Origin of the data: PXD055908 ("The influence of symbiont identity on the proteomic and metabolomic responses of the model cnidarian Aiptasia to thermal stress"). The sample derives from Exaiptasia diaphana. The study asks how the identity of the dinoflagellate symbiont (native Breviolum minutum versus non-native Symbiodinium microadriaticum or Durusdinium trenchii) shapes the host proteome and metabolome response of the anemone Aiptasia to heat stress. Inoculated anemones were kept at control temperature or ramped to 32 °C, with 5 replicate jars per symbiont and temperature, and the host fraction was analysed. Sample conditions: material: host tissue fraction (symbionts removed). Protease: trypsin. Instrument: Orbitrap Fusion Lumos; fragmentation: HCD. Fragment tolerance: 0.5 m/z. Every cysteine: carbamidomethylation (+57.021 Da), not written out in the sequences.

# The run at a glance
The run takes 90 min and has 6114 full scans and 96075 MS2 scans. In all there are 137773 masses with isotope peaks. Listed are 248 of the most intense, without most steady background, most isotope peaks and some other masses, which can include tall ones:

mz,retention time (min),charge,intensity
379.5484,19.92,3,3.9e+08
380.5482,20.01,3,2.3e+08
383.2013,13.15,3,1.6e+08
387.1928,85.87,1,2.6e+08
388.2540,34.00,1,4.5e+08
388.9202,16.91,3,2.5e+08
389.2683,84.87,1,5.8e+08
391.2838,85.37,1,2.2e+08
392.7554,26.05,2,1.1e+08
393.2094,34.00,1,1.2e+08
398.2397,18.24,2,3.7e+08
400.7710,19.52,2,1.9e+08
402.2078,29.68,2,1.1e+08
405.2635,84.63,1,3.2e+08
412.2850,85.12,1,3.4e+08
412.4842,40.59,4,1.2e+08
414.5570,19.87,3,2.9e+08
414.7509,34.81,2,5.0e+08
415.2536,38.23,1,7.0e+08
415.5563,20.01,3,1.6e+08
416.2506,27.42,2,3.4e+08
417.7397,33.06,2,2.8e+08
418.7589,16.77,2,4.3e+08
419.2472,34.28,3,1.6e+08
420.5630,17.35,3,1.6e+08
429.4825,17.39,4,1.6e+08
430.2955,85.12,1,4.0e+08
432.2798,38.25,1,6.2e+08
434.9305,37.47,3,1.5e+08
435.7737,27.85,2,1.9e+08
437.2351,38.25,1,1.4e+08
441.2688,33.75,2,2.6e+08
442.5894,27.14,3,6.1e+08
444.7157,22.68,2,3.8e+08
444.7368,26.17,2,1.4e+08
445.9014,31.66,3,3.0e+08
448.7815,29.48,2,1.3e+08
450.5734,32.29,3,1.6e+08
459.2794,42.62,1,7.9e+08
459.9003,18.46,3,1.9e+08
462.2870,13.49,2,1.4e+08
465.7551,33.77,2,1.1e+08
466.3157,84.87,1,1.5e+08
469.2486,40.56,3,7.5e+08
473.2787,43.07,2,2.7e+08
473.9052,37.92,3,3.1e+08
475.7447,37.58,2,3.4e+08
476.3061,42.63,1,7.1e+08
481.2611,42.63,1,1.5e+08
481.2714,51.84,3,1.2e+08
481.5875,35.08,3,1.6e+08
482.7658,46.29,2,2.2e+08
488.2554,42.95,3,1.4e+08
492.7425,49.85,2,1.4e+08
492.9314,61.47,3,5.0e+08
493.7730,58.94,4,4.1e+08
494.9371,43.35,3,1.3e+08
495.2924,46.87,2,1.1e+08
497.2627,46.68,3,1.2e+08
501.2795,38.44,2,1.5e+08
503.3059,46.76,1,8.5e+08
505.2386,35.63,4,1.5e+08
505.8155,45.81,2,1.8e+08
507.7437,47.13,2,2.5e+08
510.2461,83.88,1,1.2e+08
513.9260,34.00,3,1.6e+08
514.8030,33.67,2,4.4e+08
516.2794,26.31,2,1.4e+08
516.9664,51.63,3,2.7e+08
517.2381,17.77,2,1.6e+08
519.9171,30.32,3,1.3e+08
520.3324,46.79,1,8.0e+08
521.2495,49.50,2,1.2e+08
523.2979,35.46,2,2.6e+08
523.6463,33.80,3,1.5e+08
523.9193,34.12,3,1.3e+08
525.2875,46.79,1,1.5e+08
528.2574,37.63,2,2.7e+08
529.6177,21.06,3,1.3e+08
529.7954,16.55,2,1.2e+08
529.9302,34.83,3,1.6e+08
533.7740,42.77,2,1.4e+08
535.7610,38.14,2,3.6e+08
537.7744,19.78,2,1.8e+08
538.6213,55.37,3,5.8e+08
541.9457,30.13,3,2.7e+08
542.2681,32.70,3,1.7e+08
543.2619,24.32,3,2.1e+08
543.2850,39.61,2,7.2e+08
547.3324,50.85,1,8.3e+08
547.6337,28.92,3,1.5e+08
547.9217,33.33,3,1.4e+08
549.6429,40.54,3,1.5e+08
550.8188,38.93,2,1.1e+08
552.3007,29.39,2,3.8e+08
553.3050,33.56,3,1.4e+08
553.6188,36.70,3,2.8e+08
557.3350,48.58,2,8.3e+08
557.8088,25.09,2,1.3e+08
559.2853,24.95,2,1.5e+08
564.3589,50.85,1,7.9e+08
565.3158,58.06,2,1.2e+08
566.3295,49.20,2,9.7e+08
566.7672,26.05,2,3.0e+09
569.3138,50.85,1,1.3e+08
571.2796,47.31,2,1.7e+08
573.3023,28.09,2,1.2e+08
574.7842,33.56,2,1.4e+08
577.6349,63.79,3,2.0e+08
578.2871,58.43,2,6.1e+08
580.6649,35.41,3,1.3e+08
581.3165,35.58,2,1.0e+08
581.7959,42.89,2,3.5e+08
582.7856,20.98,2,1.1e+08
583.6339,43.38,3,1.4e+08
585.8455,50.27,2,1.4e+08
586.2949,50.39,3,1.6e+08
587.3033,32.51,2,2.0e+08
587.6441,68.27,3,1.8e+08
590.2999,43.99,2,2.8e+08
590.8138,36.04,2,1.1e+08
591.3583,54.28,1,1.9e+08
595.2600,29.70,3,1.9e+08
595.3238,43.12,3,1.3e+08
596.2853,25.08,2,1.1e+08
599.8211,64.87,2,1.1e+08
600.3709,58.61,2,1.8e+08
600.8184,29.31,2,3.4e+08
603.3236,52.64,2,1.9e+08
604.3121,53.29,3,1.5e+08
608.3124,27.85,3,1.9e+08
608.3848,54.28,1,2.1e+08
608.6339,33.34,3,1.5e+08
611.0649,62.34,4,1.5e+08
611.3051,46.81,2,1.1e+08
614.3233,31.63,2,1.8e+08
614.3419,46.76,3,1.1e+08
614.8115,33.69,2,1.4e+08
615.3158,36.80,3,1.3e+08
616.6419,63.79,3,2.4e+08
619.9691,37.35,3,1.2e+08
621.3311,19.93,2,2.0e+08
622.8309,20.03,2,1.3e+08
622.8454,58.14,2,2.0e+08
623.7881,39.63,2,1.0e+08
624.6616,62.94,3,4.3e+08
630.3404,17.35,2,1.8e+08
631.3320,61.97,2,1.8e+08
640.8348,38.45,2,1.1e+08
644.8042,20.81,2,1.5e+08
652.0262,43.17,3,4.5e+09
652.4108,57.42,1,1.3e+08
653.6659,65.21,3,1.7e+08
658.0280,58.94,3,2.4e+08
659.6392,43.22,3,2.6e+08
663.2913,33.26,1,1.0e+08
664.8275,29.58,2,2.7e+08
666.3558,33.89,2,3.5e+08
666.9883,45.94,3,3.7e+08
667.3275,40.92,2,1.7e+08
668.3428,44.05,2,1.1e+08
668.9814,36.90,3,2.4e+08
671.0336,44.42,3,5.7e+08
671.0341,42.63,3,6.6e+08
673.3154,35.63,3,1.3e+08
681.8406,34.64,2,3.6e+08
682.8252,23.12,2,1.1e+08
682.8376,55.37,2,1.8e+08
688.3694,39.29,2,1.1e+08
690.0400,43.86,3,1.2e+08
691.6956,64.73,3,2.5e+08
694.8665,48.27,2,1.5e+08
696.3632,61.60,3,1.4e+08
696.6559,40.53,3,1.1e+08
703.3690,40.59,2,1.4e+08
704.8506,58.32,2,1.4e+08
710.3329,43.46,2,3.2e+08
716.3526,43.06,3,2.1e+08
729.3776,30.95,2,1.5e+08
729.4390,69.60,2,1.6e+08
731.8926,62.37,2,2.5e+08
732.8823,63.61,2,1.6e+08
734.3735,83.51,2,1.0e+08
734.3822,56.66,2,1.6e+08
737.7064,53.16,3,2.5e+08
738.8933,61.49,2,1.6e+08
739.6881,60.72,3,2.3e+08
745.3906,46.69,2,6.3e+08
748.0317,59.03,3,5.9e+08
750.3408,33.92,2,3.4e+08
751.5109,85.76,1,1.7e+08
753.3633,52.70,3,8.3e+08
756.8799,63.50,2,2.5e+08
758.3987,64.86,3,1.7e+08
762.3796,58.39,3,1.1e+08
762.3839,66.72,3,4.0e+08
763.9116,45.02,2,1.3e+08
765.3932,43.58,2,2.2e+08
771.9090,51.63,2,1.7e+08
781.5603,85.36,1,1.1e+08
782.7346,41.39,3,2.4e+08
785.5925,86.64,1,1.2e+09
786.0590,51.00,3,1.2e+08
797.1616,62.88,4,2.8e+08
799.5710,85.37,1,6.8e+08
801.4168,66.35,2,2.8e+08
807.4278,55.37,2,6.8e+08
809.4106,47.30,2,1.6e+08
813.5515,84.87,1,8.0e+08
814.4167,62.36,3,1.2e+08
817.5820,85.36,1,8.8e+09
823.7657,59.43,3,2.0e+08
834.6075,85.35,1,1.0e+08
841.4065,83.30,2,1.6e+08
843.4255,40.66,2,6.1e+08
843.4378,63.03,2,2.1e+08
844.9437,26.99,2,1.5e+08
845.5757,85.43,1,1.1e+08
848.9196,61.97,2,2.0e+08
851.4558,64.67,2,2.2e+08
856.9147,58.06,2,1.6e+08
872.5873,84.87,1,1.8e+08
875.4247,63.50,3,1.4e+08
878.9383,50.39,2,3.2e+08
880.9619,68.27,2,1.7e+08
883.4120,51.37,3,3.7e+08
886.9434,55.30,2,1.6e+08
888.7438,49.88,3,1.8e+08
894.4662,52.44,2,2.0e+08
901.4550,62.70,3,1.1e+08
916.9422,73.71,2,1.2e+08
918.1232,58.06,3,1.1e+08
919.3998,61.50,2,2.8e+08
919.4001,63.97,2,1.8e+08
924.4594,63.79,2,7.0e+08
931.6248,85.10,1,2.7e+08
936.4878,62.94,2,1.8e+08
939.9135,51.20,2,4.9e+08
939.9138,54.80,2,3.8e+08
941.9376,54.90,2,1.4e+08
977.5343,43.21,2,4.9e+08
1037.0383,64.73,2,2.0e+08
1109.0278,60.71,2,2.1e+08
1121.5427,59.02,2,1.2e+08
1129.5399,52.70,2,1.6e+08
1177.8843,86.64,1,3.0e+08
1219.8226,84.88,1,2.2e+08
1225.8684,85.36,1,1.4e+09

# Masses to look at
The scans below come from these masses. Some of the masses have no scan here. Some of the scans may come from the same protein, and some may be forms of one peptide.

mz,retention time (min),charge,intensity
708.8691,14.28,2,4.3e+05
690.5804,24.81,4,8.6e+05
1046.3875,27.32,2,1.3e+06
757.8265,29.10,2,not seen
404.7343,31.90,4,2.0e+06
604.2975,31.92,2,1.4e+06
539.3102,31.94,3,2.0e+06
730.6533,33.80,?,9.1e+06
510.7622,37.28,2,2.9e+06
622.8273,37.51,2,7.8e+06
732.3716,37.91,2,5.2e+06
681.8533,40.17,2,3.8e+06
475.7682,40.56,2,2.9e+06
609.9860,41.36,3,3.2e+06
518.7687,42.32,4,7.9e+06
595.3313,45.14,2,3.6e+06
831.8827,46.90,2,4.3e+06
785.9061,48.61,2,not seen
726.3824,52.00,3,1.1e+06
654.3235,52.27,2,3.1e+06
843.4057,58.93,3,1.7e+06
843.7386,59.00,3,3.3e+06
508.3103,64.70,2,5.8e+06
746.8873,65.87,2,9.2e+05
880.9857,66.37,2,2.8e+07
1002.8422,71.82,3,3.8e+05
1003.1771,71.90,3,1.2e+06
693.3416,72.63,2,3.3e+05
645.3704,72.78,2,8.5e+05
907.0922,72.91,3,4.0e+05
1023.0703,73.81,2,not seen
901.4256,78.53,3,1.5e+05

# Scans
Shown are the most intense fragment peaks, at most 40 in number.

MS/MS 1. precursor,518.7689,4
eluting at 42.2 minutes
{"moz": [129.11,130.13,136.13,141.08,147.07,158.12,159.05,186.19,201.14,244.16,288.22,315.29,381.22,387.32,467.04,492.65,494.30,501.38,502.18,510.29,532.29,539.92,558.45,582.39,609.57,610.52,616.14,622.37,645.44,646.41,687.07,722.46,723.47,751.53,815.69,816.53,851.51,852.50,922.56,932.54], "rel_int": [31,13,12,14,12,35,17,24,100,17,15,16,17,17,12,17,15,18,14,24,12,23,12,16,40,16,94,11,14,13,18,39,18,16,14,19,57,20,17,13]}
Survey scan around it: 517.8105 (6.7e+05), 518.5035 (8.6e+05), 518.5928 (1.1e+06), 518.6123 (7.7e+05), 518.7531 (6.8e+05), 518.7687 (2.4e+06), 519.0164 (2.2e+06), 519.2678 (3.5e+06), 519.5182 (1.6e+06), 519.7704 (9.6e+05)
Peak assignments: y1 at 147.07; y2 at 244.16; y4 at 532.29; y5++ at 315.29; y16++ at 922.56; b5 at 510.29; b9++ at 492.65; b12++ at 687.07; y1-H2O at 129.11; a2 at 201.14; a3 at 288.22; b7 or b13++ at 722.46; imm Y at 136.13
Suggested sequence: DLSPPVLDM(ox)PYKAPCKPK, probability 99%
Source protein: protein xylosyltransferase (A0A913XNT4)

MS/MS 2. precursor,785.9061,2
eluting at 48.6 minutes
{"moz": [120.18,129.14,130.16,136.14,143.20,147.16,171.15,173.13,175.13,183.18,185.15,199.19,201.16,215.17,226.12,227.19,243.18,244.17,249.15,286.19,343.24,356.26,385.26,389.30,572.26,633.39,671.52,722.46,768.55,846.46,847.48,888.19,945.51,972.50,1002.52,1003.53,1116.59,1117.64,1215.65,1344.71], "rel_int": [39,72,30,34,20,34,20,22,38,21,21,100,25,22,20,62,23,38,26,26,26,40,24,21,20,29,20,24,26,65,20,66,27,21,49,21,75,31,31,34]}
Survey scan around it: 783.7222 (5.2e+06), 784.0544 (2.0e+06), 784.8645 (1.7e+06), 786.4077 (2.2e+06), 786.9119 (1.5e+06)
Peak assignments: y1 at 175.13; y3 at 389.30; y5 at 633.39; y7 at 846.46; y8 at 945.51; y9 at 1002.52; y10 at 1116.59; y11 at 1215.65; y12 at 1344.71; b2 at 227.19; b3 at 356.26; a2 at 199.19; y7 iso1 at 847.48; y9 iso1 at 1003.53; y10 iso1 at 1117.64
Suggested sequence: LIEVNGVNVEDVDR, probability 99%
Source protein: Unconventional myosin-XVIIIa-like (A0A913Y5Z6)

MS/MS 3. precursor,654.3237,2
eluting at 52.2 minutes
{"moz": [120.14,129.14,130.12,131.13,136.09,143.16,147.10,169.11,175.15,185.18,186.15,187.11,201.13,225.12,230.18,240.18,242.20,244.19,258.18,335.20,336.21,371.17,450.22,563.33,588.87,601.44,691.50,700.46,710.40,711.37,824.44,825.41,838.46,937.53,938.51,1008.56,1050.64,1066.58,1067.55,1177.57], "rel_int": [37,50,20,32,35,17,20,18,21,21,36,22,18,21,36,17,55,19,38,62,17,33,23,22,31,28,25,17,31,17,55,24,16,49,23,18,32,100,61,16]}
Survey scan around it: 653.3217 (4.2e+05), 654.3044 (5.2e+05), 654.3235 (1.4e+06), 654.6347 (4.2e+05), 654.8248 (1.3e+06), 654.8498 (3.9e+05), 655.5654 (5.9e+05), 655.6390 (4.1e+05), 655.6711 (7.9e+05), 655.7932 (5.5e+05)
Peak assignments: y1 at 175.15; y2 at 335.20; y3 at 450.22; y4 at 563.33; y5 at 710.40; y6 at 824.44; y7 at 937.53; y8 at 1066.58; b2 at 242.20; b3 at 371.17; y9-NH3 at 1177.57; b2-NH3 at 225.12; imm F at 120.14; y5 iso1 at 711.37; y6 iso1 at 825.41; y7 iso1 at 938.51; y8 iso1 at 1067.55
Suggested sequence: IQELNFLDCR, probability 99%
Source protein: Ras GTPase-activating protein-binding protein 2 (A0A913XIW7)

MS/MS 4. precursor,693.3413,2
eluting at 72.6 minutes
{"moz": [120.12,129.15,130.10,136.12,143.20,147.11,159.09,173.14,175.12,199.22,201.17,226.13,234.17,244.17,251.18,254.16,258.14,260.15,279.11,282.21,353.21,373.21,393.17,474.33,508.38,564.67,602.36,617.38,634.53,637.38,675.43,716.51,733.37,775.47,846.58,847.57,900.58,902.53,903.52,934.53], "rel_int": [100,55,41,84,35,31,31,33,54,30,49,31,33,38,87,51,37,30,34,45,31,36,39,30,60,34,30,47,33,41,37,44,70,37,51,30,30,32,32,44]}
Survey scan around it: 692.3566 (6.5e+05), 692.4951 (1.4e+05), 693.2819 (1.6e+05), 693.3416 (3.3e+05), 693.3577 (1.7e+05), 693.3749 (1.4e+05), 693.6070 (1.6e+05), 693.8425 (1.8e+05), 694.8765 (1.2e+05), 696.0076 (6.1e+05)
Peak assignments: y1 at 147.11; y4 at 474.33; y5 at 602.36; y6 at 733.37; y7 at 846.58; b2 at 279.11; b3 at 393.17; y1-H2O at 129.15; a2 at 251.18; imm F at 120.12; imm Y at 136.12; y7 iso1 at 847.57
Suggested sequence: DYNFIMQLVDK, probability 99%
Source protein: Tetratricopeptide repeat protein 38 (A0A913Y0Y2)

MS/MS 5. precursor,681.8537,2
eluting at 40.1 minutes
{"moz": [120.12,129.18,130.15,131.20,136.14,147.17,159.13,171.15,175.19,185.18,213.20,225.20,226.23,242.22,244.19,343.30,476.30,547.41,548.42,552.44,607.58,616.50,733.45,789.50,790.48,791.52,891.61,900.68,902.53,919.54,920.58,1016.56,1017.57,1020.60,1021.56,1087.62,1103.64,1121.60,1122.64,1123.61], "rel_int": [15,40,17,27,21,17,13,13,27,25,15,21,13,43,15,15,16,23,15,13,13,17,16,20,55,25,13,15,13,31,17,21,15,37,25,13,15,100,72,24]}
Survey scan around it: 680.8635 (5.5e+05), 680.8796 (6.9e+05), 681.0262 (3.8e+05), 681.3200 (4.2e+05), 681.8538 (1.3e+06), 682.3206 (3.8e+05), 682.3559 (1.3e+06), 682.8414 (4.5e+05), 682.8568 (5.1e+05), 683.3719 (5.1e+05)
Peak assignments: y1 at 175.19; y4 at 476.30; y5 at 547.41; y6 at 733.45; y7 at 790.48; y8 at 919.54; y9 at 1020.60; y10 at 1121.60; b2 at 242.22; b3 at 343.30; y8-NH3 at 902.53; y10-H2O at 1103.64; y10-H2O++ at 552.44; y11-H2O++ at 616.50; b2-NH3 at 225.20; imm W at 159.13; y7 iso1 at 791.52; y8 iso1 at 920.58; y9 iso1 at 1021.56; y10 iso1 at 1122.64
Suggested sequence: IQTTEGWASTLR, probability 99%
Source protein: Phosphate carrier protein, mitochondrial-like (A0A913XGT0)

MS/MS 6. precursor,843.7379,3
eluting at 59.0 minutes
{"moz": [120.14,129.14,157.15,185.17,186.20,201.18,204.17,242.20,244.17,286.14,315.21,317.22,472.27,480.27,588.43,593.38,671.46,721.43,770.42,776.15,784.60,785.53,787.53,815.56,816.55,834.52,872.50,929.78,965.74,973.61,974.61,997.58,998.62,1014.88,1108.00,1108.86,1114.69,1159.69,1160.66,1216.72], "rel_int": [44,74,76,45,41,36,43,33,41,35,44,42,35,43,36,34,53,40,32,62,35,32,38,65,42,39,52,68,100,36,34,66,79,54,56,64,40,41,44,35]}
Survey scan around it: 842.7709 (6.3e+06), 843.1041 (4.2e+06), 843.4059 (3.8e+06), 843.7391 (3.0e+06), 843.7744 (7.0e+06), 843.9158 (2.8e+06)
Peak assignments: y5 at 588.43; y7 at 815.56; y10 at 1114.69; y11++ at 593.38; y1-H2O at 129.14; a3 at 315.21; y7 iso1 at 816.55
Suggested sequence: VQDQEEELDEQAGEIQVLEQAK via the M+1 peak, probability 60%
Source protein: Unconventional myosin-XVIIIa-like (A0A913Y5Z6), if the peptide is right

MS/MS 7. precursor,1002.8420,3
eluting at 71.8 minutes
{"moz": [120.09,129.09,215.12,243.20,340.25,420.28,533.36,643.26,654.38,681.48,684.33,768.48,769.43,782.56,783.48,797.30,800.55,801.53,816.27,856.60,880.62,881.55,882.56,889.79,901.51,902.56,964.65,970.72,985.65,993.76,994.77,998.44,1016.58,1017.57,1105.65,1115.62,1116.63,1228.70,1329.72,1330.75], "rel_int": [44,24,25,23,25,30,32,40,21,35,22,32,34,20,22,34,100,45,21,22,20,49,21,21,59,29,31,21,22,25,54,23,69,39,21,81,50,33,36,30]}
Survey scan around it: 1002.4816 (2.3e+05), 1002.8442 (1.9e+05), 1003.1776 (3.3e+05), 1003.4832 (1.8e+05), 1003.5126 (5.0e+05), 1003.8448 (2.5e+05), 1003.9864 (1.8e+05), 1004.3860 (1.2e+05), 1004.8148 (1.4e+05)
Peak assignments: y4 at 420.28; y5 at 533.36; y8 at 800.55; y9 at 901.51; y10 at 1016.58; y11 at 1115.62; y12 at 1228.70; y13 at 1329.72; y21++ at 1105.65; b5 at 684.33; b6 at 797.30; b15++ at 889.79; y1-H2O at 129.09; y10-H2O at 998.44; y8-H2O or b13++ at 782.56; imm F at 120.09; y8 iso1 at 801.53; y9 iso1 at 902.56; y10 iso1 at 1017.57; y11 iso1 at 1116.63; y13 iso1 at 1330.75
Suggested sequence: FCCSELPNKVLESITIVDTPGILSGEK, probability 90%
Source protein: Achaete scute target 1 (A0A913WUC2)

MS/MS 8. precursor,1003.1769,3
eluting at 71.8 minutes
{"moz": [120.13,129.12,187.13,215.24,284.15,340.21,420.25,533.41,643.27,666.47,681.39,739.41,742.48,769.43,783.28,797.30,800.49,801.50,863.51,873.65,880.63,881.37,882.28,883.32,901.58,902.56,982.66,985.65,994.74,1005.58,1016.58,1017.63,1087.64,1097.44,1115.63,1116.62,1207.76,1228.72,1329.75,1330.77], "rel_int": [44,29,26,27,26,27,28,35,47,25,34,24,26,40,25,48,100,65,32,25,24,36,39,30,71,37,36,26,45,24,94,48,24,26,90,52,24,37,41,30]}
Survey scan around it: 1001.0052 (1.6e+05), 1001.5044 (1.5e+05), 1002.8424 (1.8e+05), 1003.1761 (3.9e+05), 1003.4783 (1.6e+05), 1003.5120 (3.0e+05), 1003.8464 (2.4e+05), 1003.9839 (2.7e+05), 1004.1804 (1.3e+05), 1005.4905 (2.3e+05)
Peak assignments: y4 at 420.25; y5 at 533.41; y8 at 800.49; y9 at 901.58; y10 at 1016.58; y11 at 1115.63; y12 at 1228.72; y13 at 1329.75; b6 at 797.30; b12++ at 739.41; b13++ at 783.28; y1-H2O at 129.12; imm F at 120.13; y8 iso1 at 801.50; y9 iso1 at 902.56; y10 iso1 at 1017.63; y11 iso1 at 1116.62; y13 iso1 at 1330.77
Suggested sequence: FCCSELPNKVLESITIVDTPGILSGEK via the M+1 peak, probability 90%
Source protein: Achaete scute target 1 (A0A913WUC2)

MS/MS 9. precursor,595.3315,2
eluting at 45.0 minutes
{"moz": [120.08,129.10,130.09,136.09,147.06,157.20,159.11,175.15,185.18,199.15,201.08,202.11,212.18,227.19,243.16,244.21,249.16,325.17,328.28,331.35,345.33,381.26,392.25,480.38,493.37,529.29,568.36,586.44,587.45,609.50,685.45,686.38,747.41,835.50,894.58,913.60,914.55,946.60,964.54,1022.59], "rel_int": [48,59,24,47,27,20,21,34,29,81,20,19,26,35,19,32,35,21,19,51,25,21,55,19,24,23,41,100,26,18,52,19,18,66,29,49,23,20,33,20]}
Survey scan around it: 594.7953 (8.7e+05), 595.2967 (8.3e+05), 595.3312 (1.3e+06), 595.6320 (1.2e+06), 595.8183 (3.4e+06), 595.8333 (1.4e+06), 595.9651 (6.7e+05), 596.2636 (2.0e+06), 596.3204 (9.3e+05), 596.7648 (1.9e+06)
Peak assignments: nothing assigned
Suggested sequence: not identified

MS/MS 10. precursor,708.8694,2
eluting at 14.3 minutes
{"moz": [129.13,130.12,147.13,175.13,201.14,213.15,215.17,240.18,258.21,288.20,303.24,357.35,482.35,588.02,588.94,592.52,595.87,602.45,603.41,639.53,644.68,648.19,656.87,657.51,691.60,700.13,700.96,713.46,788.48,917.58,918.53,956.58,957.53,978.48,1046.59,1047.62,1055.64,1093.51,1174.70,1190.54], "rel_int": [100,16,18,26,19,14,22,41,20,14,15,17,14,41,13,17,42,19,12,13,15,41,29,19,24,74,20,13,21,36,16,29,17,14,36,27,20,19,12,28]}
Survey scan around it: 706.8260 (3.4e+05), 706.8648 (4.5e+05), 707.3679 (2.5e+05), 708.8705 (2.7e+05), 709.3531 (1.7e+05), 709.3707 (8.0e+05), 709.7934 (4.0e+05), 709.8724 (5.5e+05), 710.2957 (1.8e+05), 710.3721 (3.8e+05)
Peak assignments: y1 at 175.13; y2 at 303.24; y5 at 602.45; y7 at 788.48; y8 at 917.58; y9 at 1046.59; y10 at 1174.70; y10++ at 588.02; y11++ at 644.68; b4-H2O at 482.35; a2 at 215.17; p-H2O++ at 700.13; y8 iso1 at 918.53; y9 iso1 at 1047.62
Suggested sequence: EIKEEADAVEKR, probability 99%
Source protein: Unconventional myosin-XVIIIa-like (A0A913Y5Z6)

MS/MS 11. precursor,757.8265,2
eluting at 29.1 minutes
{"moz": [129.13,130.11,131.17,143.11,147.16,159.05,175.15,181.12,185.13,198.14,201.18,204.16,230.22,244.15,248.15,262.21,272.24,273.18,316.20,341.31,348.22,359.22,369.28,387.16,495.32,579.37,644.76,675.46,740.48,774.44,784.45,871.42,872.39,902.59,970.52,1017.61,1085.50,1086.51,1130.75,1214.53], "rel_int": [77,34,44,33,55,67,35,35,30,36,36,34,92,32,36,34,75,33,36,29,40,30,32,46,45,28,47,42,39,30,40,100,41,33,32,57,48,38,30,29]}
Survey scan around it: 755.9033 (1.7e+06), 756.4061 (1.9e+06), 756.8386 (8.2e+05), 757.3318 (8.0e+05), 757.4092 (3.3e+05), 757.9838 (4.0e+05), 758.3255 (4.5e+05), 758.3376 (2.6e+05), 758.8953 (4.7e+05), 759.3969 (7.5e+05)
Peak assignments: y1 at 147.16; y2 at 204.16; y4 at 348.22; y5 at 495.32; y7 at 784.45; y8 at 871.42; y9 at 970.52; y10 at 1085.50; y11 at 1214.53; b2 at 159.05; b3 at 230.22; y1-H2O at 129.13; a2 at 131.17; y8 iso1 at 872.39; y10 iso1 at 1086.51
Suggested sequence: SAAAEDVSCEFGSGK, probability 99%
Source protein: Phosphate carrier protein, mitochondrial-like (A0A913XGT0)

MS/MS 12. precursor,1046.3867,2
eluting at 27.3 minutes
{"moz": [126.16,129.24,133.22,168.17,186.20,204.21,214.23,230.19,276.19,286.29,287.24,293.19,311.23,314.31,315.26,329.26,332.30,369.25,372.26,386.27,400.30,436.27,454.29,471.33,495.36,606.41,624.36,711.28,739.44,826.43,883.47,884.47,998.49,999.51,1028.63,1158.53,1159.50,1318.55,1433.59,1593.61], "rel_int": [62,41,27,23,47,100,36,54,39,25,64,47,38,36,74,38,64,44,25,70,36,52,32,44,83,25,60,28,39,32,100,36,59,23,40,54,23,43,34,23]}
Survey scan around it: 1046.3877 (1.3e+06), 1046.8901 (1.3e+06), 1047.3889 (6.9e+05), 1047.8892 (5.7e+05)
Peak assignments: y2 at 204.21; y3 at 332.30; y4 at 495.36; y5 at 624.36; y6 at 739.44; y7 at 826.43; y8 at 883.47; y9 at 998.49; y10 at 1158.53; y11 at 1318.55; y12 at 1433.59; y13 at 1593.61; b2 at 214.23; b3 at 329.26; b4 at 386.27; y1-H2O at 129.24; y3-H2O at 314.31; y3-NH3 at 315.26; y5-H2O at 606.41; b3-H2O at 311.23; b4-NH3 at 369.25; a2 at 186.20; a5 at 471.33; y8 iso1 at 884.47; y9 iso1 at 999.51; y10 iso1 at 1159.50
Suggested sequence: VNDGICDCCDGSDEYQGK, probability 99%
Source protein: Glucosidase 2 subunit beta (A0A913YBH8)

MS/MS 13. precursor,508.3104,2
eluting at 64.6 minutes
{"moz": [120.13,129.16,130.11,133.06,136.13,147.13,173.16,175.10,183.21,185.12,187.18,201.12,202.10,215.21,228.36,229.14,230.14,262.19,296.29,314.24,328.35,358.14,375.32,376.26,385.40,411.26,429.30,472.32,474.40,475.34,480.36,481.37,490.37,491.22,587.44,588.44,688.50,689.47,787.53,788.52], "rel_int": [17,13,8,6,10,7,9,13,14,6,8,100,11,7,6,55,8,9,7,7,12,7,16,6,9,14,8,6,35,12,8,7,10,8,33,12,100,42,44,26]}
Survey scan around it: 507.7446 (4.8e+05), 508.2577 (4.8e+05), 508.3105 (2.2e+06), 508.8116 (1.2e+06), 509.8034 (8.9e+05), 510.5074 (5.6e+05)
Peak assignments: y1 at 175.10; y2 at 262.19; y3 at 375.32; y4 at 474.40; y5 at 587.44; y6 at 688.50; y7 at 787.53; b2 at 229.14; b3 at 328.35; b4 at 429.30; y7-H2O++ at 385.40; b4-H2O at 411.26; a2 at 201.12; y4 iso1 at 475.34; y5 iso1 at 588.44; y6 iso1 at 689.47; y7 iso1 at 788.52
Suggested sequence: DLVTLVLSR, probability 99%
Source protein: AP complex subunit sigma (A0A913XET0)

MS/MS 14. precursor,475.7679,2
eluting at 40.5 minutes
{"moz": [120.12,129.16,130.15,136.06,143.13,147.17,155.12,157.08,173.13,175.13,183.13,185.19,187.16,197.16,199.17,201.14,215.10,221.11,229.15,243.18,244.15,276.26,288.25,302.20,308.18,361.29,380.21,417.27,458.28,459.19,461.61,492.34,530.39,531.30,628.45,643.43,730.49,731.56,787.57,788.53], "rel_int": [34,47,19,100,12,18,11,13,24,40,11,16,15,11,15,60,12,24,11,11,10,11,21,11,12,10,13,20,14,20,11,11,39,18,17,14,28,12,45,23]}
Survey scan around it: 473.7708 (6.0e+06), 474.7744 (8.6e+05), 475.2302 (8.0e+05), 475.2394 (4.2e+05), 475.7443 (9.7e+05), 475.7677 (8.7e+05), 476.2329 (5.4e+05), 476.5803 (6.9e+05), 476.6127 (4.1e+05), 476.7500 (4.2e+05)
Peak assignments: y1 at 175.13; y2 at 288.25; y3 at 417.27; y4 at 530.39; y5 at 643.43; y6 at 730.49; y7 at 787.57; b2 at 221.11; b3 at 308.18; y1-H2O at 157.08; y4 iso1 at 531.30; y6 iso1 at 731.56; y7 iso1 at 788.53
Suggested sequence: YGSILEIR, probability 99%
Source protein: Ras GTPase-activating protein-binding protein 2 (A0A913XIW7)

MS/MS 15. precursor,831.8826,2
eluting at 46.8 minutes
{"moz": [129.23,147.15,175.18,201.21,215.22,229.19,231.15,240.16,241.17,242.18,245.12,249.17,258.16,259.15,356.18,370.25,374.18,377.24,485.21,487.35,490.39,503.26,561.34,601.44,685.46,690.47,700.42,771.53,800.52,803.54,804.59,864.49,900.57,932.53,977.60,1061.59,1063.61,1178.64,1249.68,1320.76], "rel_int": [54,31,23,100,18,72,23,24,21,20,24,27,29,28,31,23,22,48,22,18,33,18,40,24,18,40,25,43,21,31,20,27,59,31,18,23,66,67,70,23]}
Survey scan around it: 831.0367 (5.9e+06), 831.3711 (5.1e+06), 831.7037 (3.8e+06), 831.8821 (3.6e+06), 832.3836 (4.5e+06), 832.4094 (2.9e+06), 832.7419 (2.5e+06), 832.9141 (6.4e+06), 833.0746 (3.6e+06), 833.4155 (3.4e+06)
Peak assignments: y1 at 147.15; y3 at 377.24; y4 at 490.39; y5 at 561.34; y6 at 690.47; y7 at 803.54; y8 at 932.53; y9 at 1061.59; b2 at 229.19; y1-H2O at 129.23; y2-H2O at 258.16; a2 at 201.21; y7 iso1 at 804.59
Suggested sequence: VEEDEEEIEALTEK, probability 99%
Source protein: Unconventional myosin-XVIIIa-like (A0A913Y5Z6)

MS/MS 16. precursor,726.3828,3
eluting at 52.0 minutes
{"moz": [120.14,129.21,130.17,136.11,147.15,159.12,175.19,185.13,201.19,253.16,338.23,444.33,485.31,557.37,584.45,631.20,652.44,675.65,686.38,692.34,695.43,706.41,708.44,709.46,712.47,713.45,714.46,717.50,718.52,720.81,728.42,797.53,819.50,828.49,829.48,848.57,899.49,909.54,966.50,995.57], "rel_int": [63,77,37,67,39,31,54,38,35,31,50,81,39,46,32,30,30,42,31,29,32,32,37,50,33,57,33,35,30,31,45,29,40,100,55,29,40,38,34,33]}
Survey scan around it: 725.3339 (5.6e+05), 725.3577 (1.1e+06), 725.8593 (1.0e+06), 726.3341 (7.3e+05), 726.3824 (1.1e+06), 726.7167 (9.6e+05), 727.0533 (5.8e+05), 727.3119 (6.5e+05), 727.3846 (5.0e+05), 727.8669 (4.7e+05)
Peak assignments: y1 at 175.19; y4 at 444.33; y5 at 557.37; y8 at 828.49; y9 at 899.49; y16++ at 797.53; b2 at 201.19; b3 at 338.23; b4 at 485.31; b5 at 584.45; b6 at 713.45; b8 at 909.54; b9 at 966.50; b13++ at 675.65; y6-H2O at 652.44; b6-H2O at 695.43; b12-H2O++ or b12-NH3++ at 631.20; p-H2O+++ at 720.81; imm F at 120.14; b6 iso1 at 714.46; y8 iso1 at 829.48
Suggested sequence: TVHFVEPVGPNTATGILPGDR, probability 99%
Source protein: Unconventional myosin-XVIIIa-like (A0A913Y5Z6)

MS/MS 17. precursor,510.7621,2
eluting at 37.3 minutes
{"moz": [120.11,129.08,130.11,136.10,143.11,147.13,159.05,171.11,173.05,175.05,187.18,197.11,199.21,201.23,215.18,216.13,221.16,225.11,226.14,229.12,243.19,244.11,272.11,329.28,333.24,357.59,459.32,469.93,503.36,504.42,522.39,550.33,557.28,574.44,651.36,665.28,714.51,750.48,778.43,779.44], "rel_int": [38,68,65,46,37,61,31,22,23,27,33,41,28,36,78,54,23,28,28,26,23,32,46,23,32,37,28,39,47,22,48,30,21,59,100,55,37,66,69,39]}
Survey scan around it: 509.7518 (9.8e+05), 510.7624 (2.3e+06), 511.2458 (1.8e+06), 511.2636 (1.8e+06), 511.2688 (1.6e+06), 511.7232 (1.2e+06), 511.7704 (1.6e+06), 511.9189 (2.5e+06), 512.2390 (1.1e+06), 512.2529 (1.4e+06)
Peak assignments: y1 at 147.13; y2 at 333.24; y4 at 503.36; y5 at 574.44; y7 at 778.43; b2 at 243.19; b2-H2O at 225.11; b2-NH3 at 226.14; b6-H2O at 557.28; a2 at 215.18; a3 at 272.11; imm W at 159.05; y7 iso1 at 779.44
Suggested sequence: ELGM(ox)AGLWK, probability 99%
Source protein: Phosphate carrier protein, mitochondrial-like (A0A913XGT0)

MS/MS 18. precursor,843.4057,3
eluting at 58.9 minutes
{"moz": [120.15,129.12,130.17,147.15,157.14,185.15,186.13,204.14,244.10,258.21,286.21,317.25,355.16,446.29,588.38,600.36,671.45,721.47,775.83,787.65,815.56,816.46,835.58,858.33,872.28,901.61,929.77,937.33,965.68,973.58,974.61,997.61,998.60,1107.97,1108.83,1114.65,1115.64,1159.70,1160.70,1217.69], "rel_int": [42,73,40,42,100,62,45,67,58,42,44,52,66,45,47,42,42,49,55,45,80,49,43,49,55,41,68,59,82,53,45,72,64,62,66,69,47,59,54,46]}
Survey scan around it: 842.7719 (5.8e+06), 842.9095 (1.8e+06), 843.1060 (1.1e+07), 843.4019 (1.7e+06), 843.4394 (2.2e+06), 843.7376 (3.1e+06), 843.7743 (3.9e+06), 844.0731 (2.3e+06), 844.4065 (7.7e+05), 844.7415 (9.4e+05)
Peak assignments: y1 at 147.15; y5 at 588.38; y7 at 815.56; y10 at 1114.65; b5 at 600.36; b7 at 858.33; y1-H2O at 129.12; y7 iso1 at 816.46; y10 iso1 at 1115.64
Suggested sequence: VQDQEEELDEQAGEIQVLEQAK, probability 90%
Source protein: Unconventional myosin-XVIIIa-like (A0A913Y5Z6)

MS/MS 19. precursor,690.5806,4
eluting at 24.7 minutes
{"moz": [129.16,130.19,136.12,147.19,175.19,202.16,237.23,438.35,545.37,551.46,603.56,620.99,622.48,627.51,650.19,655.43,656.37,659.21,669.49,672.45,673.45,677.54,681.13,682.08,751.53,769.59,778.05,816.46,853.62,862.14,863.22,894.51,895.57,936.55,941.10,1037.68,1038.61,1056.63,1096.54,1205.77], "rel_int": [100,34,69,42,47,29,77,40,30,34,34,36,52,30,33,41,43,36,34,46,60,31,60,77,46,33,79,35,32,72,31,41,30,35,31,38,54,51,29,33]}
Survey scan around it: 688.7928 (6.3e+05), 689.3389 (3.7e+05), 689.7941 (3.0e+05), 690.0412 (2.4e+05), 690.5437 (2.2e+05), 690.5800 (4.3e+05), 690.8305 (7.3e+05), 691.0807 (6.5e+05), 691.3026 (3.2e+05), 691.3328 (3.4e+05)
Peak assignments: y1 at 147.19; y3 at 438.35; y4 at 551.46; y5 at 622.48; y6 at 751.53; y8 at 936.55; y9 at 1037.68; y11 at 1205.77; y11++ at 603.56; b2 at 202.16; b15++ at 778.05; b17++ at 862.14; b19++ at 941.10; y1-H2O at 129.16; imm Y at 136.12
Suggested sequence: NSIFSHGDSGNTHAEPATGQEAIYKK, probability 90%
Source protein: Ras GTPase-activating protein-binding protein 2 (A0A913XIW7)

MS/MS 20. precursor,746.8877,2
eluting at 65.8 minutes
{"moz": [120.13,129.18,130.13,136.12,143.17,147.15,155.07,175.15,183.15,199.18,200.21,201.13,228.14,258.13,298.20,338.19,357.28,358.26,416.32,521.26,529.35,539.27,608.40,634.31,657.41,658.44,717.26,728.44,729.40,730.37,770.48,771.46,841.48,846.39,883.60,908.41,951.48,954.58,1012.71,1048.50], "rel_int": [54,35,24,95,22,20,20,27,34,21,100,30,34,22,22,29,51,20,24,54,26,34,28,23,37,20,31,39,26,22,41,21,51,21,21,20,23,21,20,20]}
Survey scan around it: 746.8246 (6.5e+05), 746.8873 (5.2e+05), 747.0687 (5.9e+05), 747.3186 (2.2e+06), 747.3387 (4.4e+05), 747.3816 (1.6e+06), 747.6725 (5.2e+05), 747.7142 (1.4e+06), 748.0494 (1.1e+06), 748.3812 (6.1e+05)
Peak assignments: y1 at 147.15; y3 at 357.28; y6 at 728.44; y7 at 841.48; y8 at 954.58; b4 at 539.27; y1-H2O at 129.18; b2-NH3 at 258.13; b4-H2O at 521.26; b5-H2O at 634.31; imm Y at 136.12
Suggested sequence: (pyro)-QYYTLLNQEPLK, probability 90%
Source protein: Ras GTPase-activating protein-binding protein 2 (A0A913XIW7)

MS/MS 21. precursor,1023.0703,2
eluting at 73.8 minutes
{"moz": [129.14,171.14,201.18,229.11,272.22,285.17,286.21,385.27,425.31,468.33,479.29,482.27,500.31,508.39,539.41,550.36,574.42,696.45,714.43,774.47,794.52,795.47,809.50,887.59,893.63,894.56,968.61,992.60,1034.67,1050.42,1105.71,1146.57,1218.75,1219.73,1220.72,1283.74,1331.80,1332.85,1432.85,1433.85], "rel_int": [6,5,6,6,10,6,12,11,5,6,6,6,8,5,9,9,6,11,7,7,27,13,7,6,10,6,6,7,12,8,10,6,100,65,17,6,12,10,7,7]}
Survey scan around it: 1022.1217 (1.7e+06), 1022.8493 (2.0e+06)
Peak assignments: y2 at 272.22; y5 at 539.41; y8 at 794.52; y9 at 893.63; y10 at 992.60; y12 at 1218.75; y13 at 1331.80; y14 at 1432.85; b2 at 229.11; b3 at 286.21; b5 at 500.31; b7 at 714.43; y4-NH3 at 425.31; b5-H2O at 482.27; b7-H2O at 696.45; b8-H2O at 809.50; a2 at 201.18; b4 or y3 at 385.27; y8 iso1 at 795.47; y9 iso1 at 894.56; y12 iso1 at 1219.73; y13 iso1 at 1332.85; y14 iso1 at 1433.85
Suggested sequence: DLGVDLTLPEVVPASPGIPR, probability 99%
Source protein: Unconventional myosin-XVIIIa-like (A0A913Y5Z6)

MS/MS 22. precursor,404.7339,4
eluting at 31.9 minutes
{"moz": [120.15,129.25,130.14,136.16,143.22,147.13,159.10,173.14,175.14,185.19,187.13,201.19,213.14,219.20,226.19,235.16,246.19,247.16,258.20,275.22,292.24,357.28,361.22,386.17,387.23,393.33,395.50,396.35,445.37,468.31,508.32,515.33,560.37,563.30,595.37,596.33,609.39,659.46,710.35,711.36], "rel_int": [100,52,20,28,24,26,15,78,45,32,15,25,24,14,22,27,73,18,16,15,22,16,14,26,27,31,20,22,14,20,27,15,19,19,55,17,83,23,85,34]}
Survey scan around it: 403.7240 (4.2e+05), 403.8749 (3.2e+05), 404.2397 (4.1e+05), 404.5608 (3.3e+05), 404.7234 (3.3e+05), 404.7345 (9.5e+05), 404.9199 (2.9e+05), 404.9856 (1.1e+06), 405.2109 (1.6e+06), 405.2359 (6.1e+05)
Peak assignments: y1 at 147.13; y2 at 275.22; y4 at 445.37; y5 at 560.37; y6 at 659.46; b4 at 468.31; b7++ at 386.17; y2-NH3 at 258.20; imm F at 120.15
Suggested sequence: KNPQVFGSVVDGLKK, probability 99%
Source protein: Achaete scute target 1 (A0A913WUC2)

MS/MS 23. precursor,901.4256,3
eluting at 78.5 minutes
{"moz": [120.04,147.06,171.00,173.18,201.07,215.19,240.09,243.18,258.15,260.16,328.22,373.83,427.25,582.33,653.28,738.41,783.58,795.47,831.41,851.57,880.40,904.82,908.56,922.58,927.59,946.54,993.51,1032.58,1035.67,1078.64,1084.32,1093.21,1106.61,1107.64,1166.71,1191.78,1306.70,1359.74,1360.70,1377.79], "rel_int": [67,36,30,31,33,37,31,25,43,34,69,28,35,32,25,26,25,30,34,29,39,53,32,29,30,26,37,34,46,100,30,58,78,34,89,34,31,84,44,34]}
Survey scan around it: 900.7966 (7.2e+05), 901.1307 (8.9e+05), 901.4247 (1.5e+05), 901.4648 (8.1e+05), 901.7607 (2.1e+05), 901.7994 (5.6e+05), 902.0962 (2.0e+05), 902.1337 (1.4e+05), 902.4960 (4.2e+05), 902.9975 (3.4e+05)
Peak assignments: y1 at 147.06; y2 at 260.16; y6 at 738.41; y7 at 851.57; y8 at 922.58; b2 at 201.07; b9 at 1032.58; b19++ at 1084.32; y2-NH3 at 243.18; a2 at 173.18; imm F at 120.04
Suggested sequence: LSDIDRDGCLDEDEFALAMYLIK, probability 90%
Source protein: Achaete scute target 1 (A0A913WUC2)

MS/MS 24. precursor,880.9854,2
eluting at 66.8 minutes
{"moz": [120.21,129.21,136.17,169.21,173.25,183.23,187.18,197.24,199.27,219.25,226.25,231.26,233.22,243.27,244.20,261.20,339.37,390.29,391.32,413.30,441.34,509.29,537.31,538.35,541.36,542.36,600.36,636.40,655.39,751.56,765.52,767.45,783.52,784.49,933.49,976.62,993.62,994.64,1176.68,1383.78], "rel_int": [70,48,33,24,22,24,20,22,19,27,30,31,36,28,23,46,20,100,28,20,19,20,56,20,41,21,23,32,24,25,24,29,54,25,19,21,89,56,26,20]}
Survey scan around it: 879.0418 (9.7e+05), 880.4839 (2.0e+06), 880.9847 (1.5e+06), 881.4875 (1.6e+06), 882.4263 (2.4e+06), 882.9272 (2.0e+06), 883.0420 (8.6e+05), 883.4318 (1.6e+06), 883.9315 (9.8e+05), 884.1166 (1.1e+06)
Peak assignments: y2 at 231.26; y6 at 767.45; b2 at 243.27; b4 at 441.34; b5 at 542.36; b6 at 655.39; b7 at 783.52; b9 at 993.62; b2-NH3 at 226.25; b7-H2O at 765.52; b9-NH3 at 976.62; a4 at 413.30; imm F at 120.21; imm Y at 136.17; b7 iso1 at 784.49; b9 iso1 at 994.64
Suggested sequence: NKPTTLQPLPYEFVI via the M+1 peak, probability 99%
Source protein: Large ribosomal subunit protein eL21 (A0A913Y361)

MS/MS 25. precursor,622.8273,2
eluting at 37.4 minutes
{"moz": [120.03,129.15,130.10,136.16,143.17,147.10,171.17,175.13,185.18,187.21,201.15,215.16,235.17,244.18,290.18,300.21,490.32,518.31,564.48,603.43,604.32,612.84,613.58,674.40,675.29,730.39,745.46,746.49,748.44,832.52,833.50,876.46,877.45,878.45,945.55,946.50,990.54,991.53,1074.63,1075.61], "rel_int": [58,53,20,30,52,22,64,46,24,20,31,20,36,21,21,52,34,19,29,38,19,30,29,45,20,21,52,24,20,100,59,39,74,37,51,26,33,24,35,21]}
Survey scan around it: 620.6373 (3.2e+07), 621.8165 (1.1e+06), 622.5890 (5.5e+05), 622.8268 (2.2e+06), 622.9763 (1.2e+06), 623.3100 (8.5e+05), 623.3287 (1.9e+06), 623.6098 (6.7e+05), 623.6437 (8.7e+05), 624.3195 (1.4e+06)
Peak assignments: y1 at 175.13; y2 at 290.18; y4 at 490.32; y5 at 603.43; y6 at 674.40; y7 at 745.46; y8 at 832.52; y9 at 945.55; y10 at 1074.63; b2 at 171.17; b3 at 300.21; y11-H2O++ at 564.48; a2 at 143.17; y5 iso1 at 604.32; y6 iso1 at 675.29; y7 iso1 at 746.49; y8 iso1 at 833.50; y9 iso1 at 946.50; y10 iso1 at 1075.61
Suggested sequence: VAELSAALAEDR, probability 99%
Source protein: Unconventional myosin-XVIIIa-like (A0A913Y5Z6)

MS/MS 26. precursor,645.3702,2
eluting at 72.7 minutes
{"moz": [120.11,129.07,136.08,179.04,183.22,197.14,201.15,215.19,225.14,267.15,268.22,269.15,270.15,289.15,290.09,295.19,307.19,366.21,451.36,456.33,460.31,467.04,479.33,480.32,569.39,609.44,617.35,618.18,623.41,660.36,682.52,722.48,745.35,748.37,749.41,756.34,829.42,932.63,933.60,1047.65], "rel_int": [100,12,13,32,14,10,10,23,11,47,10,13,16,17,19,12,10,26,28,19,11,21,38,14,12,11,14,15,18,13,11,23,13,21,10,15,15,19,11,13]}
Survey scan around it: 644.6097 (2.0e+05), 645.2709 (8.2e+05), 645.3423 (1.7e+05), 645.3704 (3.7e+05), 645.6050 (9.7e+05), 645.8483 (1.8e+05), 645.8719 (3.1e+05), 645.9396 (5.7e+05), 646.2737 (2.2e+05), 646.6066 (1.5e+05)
Peak assignments: y4 at 460.31; y5 at 623.41; y6 at 722.48; y8 at 932.63; y8++ at 467.04; y9 at 1047.65; y1-H2O at 129.07; b2-H2O at 225.14; a2 at 215.19; imm Y at 136.08; y8 iso1 at 933.60
Suggested sequence: ELDPLVYLLSK, probability 90%
Source protein: Uncharacterized protein (A0A913WYH8)

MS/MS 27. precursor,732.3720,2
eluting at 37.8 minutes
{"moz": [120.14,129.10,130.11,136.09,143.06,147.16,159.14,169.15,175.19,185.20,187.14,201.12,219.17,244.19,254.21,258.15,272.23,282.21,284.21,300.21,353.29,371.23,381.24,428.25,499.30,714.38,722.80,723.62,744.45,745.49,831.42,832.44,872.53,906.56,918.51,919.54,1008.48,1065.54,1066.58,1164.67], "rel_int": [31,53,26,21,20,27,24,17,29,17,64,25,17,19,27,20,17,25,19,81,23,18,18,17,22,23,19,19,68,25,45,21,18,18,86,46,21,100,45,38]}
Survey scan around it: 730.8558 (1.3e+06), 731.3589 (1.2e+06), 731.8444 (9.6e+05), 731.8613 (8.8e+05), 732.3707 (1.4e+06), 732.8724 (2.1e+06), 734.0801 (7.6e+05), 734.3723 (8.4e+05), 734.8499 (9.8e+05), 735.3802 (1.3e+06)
Peak assignments: y1 at 147.16; y7 at 744.45; y8 at 831.42; y9 at 918.51; y10 at 1065.54; y11 at 1164.67; b2 at 187.14; b3 at 300.21; y1-H2O at 129.10; y4-H2O at 428.25; b2-H2O at 169.15; b3-H2O at 282.21; b4-H2O at 381.24; a2 at 159.14; a3 at 272.23; a4 at 371.23; p-H2O++ at 723.62; imm F at 120.14; y7 iso1 at 745.49; y8 iso1 at 832.44; y9 iso1 at 919.54; y10 iso1 at 1066.58
Suggested sequence: EGIVFSSPSNEAVK, probability 99%
Source protein: Tetratricopeptide repeat protein 38 (A0A913Y0Y2)

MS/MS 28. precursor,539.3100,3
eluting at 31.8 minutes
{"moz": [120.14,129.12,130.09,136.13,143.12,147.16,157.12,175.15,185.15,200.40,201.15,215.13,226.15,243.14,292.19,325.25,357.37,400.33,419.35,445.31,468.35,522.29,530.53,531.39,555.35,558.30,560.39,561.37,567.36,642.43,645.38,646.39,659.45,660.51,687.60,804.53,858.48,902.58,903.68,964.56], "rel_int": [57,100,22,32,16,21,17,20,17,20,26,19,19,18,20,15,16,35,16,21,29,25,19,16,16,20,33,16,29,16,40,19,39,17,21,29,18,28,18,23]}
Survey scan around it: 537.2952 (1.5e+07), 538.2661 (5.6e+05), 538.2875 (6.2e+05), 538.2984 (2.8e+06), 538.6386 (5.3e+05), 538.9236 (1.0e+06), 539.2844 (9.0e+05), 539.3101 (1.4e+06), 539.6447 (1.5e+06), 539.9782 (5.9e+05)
The same neutral mass as scan 22, at another charge and at about the same time. Shared peaks include that scan's b4, y1, y4, y5 and y6.
Peak assignments: y1 at 147.16; y4 at 445.31; y5 at 560.39; y6 at 659.45; y9 at 902.58; y13++ at 687.60; b2 at 243.14; b4 at 468.35; b5 at 567.36; b8 at 858.48; y1-H2O at 129.12; y6-NH3 at 642.43; b2-NH3 at 226.15; a2 at 215.13; imm F at 120.14; y5 iso1 at 561.37; y6 iso1 at 660.51; y9 iso1 at 903.68
Suggested sequence: KNPQVFGSVVDGLKK, probability 99%
Source protein: Achaete scute target 1 (A0A913WUC2)

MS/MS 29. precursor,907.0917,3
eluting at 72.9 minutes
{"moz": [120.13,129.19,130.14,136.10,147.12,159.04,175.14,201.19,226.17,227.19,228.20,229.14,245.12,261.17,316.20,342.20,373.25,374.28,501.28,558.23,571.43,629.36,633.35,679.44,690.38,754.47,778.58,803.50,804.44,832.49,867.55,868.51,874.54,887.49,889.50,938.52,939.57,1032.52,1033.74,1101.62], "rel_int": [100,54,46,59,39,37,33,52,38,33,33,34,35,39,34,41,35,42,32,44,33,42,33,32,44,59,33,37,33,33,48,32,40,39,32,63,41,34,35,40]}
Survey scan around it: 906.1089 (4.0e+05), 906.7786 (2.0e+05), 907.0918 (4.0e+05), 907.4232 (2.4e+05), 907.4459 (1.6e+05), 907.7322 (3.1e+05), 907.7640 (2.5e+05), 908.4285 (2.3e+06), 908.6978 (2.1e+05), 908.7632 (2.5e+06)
Peak assignments: y1 at 147.12; y3 at 373.25; y6 at 754.47; y7 at 867.55; y8 at 938.52; b2 at 201.19; b3 at 316.20; b9 at 1032.52; imm F at 120.13; imm Y at 136.10; y7 iso1 at 868.51; y8 iso1 at 939.57
Suggested sequence: LSDIDRDGCLDEDEFALAM(ox)YLIK via the M+1 peak, probability 90%
Source protein: Achaete scute target 1 (A0A913WUC2)

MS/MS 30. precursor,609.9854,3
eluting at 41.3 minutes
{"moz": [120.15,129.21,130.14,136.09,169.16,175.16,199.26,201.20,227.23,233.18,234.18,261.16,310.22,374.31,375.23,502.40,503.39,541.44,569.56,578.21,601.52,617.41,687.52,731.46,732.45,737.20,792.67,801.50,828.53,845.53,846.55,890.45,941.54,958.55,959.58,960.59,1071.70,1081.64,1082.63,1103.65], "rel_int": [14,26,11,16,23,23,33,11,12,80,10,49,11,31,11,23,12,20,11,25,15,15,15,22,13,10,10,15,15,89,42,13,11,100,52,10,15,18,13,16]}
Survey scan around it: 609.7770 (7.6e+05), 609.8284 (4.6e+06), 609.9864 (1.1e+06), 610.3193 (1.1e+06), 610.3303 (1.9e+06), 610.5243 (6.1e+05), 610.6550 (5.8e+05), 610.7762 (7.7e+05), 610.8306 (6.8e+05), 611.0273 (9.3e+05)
Relative to scan 2, this peptide measures about 257.14 Da heavier. Shared peaks include that scan's b2. Shifted by that mass: that scan's y5 to 890.45 (y7 here), y7 to 1103.65 (y9 here).
Peak assignments: y7 at 890.45; y9 at 1103.65; y12++ at 687.52; y13++ at 737.20; y14++ at 801.50; b2 at 227.23; b5 at 569.56; a2 at 199.26
Suggested sequence: LIEVNGVNVEDVDREK, probability 90%
Source protein: Unconventional myosin-XVIIIa-like (A0A913Y5Z6)

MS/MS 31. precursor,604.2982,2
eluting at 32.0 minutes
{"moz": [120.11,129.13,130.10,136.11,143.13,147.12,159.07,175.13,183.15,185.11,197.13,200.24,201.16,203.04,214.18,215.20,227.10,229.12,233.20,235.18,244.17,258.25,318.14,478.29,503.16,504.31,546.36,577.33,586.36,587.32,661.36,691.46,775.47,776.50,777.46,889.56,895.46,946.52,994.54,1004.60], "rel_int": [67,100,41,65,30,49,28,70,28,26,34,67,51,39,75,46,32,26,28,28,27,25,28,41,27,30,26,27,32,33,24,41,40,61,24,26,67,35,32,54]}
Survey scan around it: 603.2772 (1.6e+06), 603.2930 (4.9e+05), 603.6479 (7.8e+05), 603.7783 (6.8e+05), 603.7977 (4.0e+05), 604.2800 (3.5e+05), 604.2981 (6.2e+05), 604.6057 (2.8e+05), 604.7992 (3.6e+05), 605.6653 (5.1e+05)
Peak assignments: y1 at 147.12; y4 at 478.29; y5 at 577.33; y6 at 691.46; y8 at 895.46; y9 at 994.54; b2 at 214.18; y1-H2O at 129.13; b2-NH3 at 197.13; imm F at 120.11
Suggested sequence: VNVGFNVGNCK, probability 99%
Source protein: CTHRC1 C-terminal domain-containing protein (A0A913YIS0)

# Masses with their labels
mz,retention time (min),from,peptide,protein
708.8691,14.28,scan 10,EIKEEADAVEKR,Unconventional myosin-XVIIIa-like (A0A913Y5Z6)
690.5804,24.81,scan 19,NSIFSHGDSGNTHAEPATGQEAIYKK,Ras GTPase-activating protein-binding protein 2 (A0A913XIW7)
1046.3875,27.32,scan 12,VNDGICDCCDGSDEYQGK,Glucosidase 2 subunit beta (A0A913YBH8)
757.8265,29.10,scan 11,SAAAEDVSCEFGSGK,"Phosphate carrier protein, mitochondrial-like (A0A913XGT0)"
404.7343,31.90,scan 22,KNPQVFGSVVDGLKK,Achaete scute target 1 (A0A913WUC2)
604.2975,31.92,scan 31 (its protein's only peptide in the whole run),VNVGFNVGNCK,CTHRC1 C-terminal domain-containing protein (A0A913YIS0) (rests on one peptide)
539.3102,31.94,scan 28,KNPQVFGSVVDGLKK,Achaete scute target 1 (A0A913WUC2)
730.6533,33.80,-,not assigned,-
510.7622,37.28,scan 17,ELGM(ox)AGLWK,"Phosphate carrier protein, mitochondrial-like (A0A913XGT0)"
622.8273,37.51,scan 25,VAELSAALAEDR,Unconventional myosin-XVIIIa-like (A0A913Y5Z6)
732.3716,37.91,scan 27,EGIVFSSPSNEAVK,Tetratricopeptide repeat protein 38 (A0A913Y0Y2)
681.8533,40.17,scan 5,IQTTEGWASTLR,"Phosphate carrier protein, mitochondrial-like (A0A913XGT0)"
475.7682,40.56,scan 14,YGSILEIR,Ras GTPase-activating protein-binding protein 2 (A0A913XIW7)
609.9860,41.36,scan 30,LIEVNGVNVEDVDREK,Unconventional myosin-XVIIIa-like (A0A913Y5Z6)
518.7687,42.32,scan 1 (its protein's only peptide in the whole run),DLSPPVLDM(ox)PYKAPCKPK,protein xylosyltransferase (A0A913XNT4) (rests on one peptide)
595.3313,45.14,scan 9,not assigned,-
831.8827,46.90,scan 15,VEEDEEEIEALTEK,Unconventional myosin-XVIIIa-like (A0A913Y5Z6)
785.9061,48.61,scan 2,LIEVNGVNVEDVDR,Unconventional myosin-XVIIIa-like (A0A913Y5Z6)
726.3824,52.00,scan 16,TVHFVEPVGPNTATGILPGDR,Unconventional myosin-XVIIIa-like (A0A913Y5Z6)
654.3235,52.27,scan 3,IQELNFLDCR,Ras GTPase-activating protein-binding protein 2 (A0A913XIW7)
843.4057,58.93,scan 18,VQDQEEELDEQAGEIQVLEQAK,Unconventional myosin-XVIIIa-like (A0A913Y5Z6)
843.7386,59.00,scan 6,VQDQEEELDEQAGEIQVLEQAK via the M+1 peak (uncertain),"Unconventional myosin-XVIIIa-like (A0A913Y5Z6), if the peptide is right"
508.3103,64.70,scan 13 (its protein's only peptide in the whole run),DLVTLVLSR,AP complex subunit sigma (A0A913XET0) (rests on one peptide)
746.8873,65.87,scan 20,(pyro)-QYYTLLNQEPLK,Ras GTPase-activating protein-binding protein 2 (A0A913XIW7)
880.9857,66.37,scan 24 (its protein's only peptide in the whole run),NKPTTLQPLPYEFVI via the M+1 peak,Large ribosomal subunit protein eL21 (A0A913Y361) (rests on one peptide)
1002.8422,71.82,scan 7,FCCSELPNKVLESITIVDTPGILSGEK,Achaete scute target 1 (A0A913WUC2)
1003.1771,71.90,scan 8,FCCSELPNKVLESITIVDTPGILSGEK via the M+1 peak,Achaete scute target 1 (A0A913WUC2)
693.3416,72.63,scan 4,DYNFIMQLVDK,Tetratricopeptide repeat protein 38 (A0A913Y0Y2)
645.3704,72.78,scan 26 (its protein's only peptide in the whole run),ELDPLVYLLSK,Uncharacterized protein (A0A913WYH8) (rests on one peptide)
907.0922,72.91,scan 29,LSDIDRDGCLDEDEFALAM(ox)YLIK via the M+1 peak,Achaete scute target 1 (A0A913WUC2)
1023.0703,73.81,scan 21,DLGVDLTLPEVVPASPGIPR,Unconventional myosin-XVIIIa-like (A0A913Y5Z6)
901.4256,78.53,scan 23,LSDIDRDGCLDEDEFALAMYLIK,Achaete scute target 1 (A0A913WUC2)

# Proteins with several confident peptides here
- Scans 2, 10, 15, 16, 18, 21, 25 and 30: 8 peptides of Unconventional myosin-XVIIIa-like (A0A913Y5Z6). These scans cover residues 318-337, 364-400, 1384-1395, 1660-1681, 1857-1870 and 1991-2002 of its 2185 residues. Scan 6 may belong here too.
- Scans 3, 14, 19 and 20: 4 peptides of Ras GTPase-activating protein-binding protein 2 (A0A913XIW7). These scans cover residues 25-36, 44-79 and 383-390 of its 496 residues.
- Scans 4 and 27: 2 peptides of Tetratricopeptide repeat protein 38 (A0A913Y0Y2). These scans cover residues 17-30 and 91-101 of its 465 residues.
- Scans 5, 11 and 17: 3 peptides of Phosphate carrier protein, mitochondrial-like (A0A913XGT0). These scans cover residues 34-48, 175-186 and 290-298 of its 347 residues.
- Scans 7, 8, 22, 23, 28 and 29: 3 peptides of Achaete scute target 1 (A0A913WUC2). These scans cover residues 13-27, 136-162 and 492-514 of its 543 residues.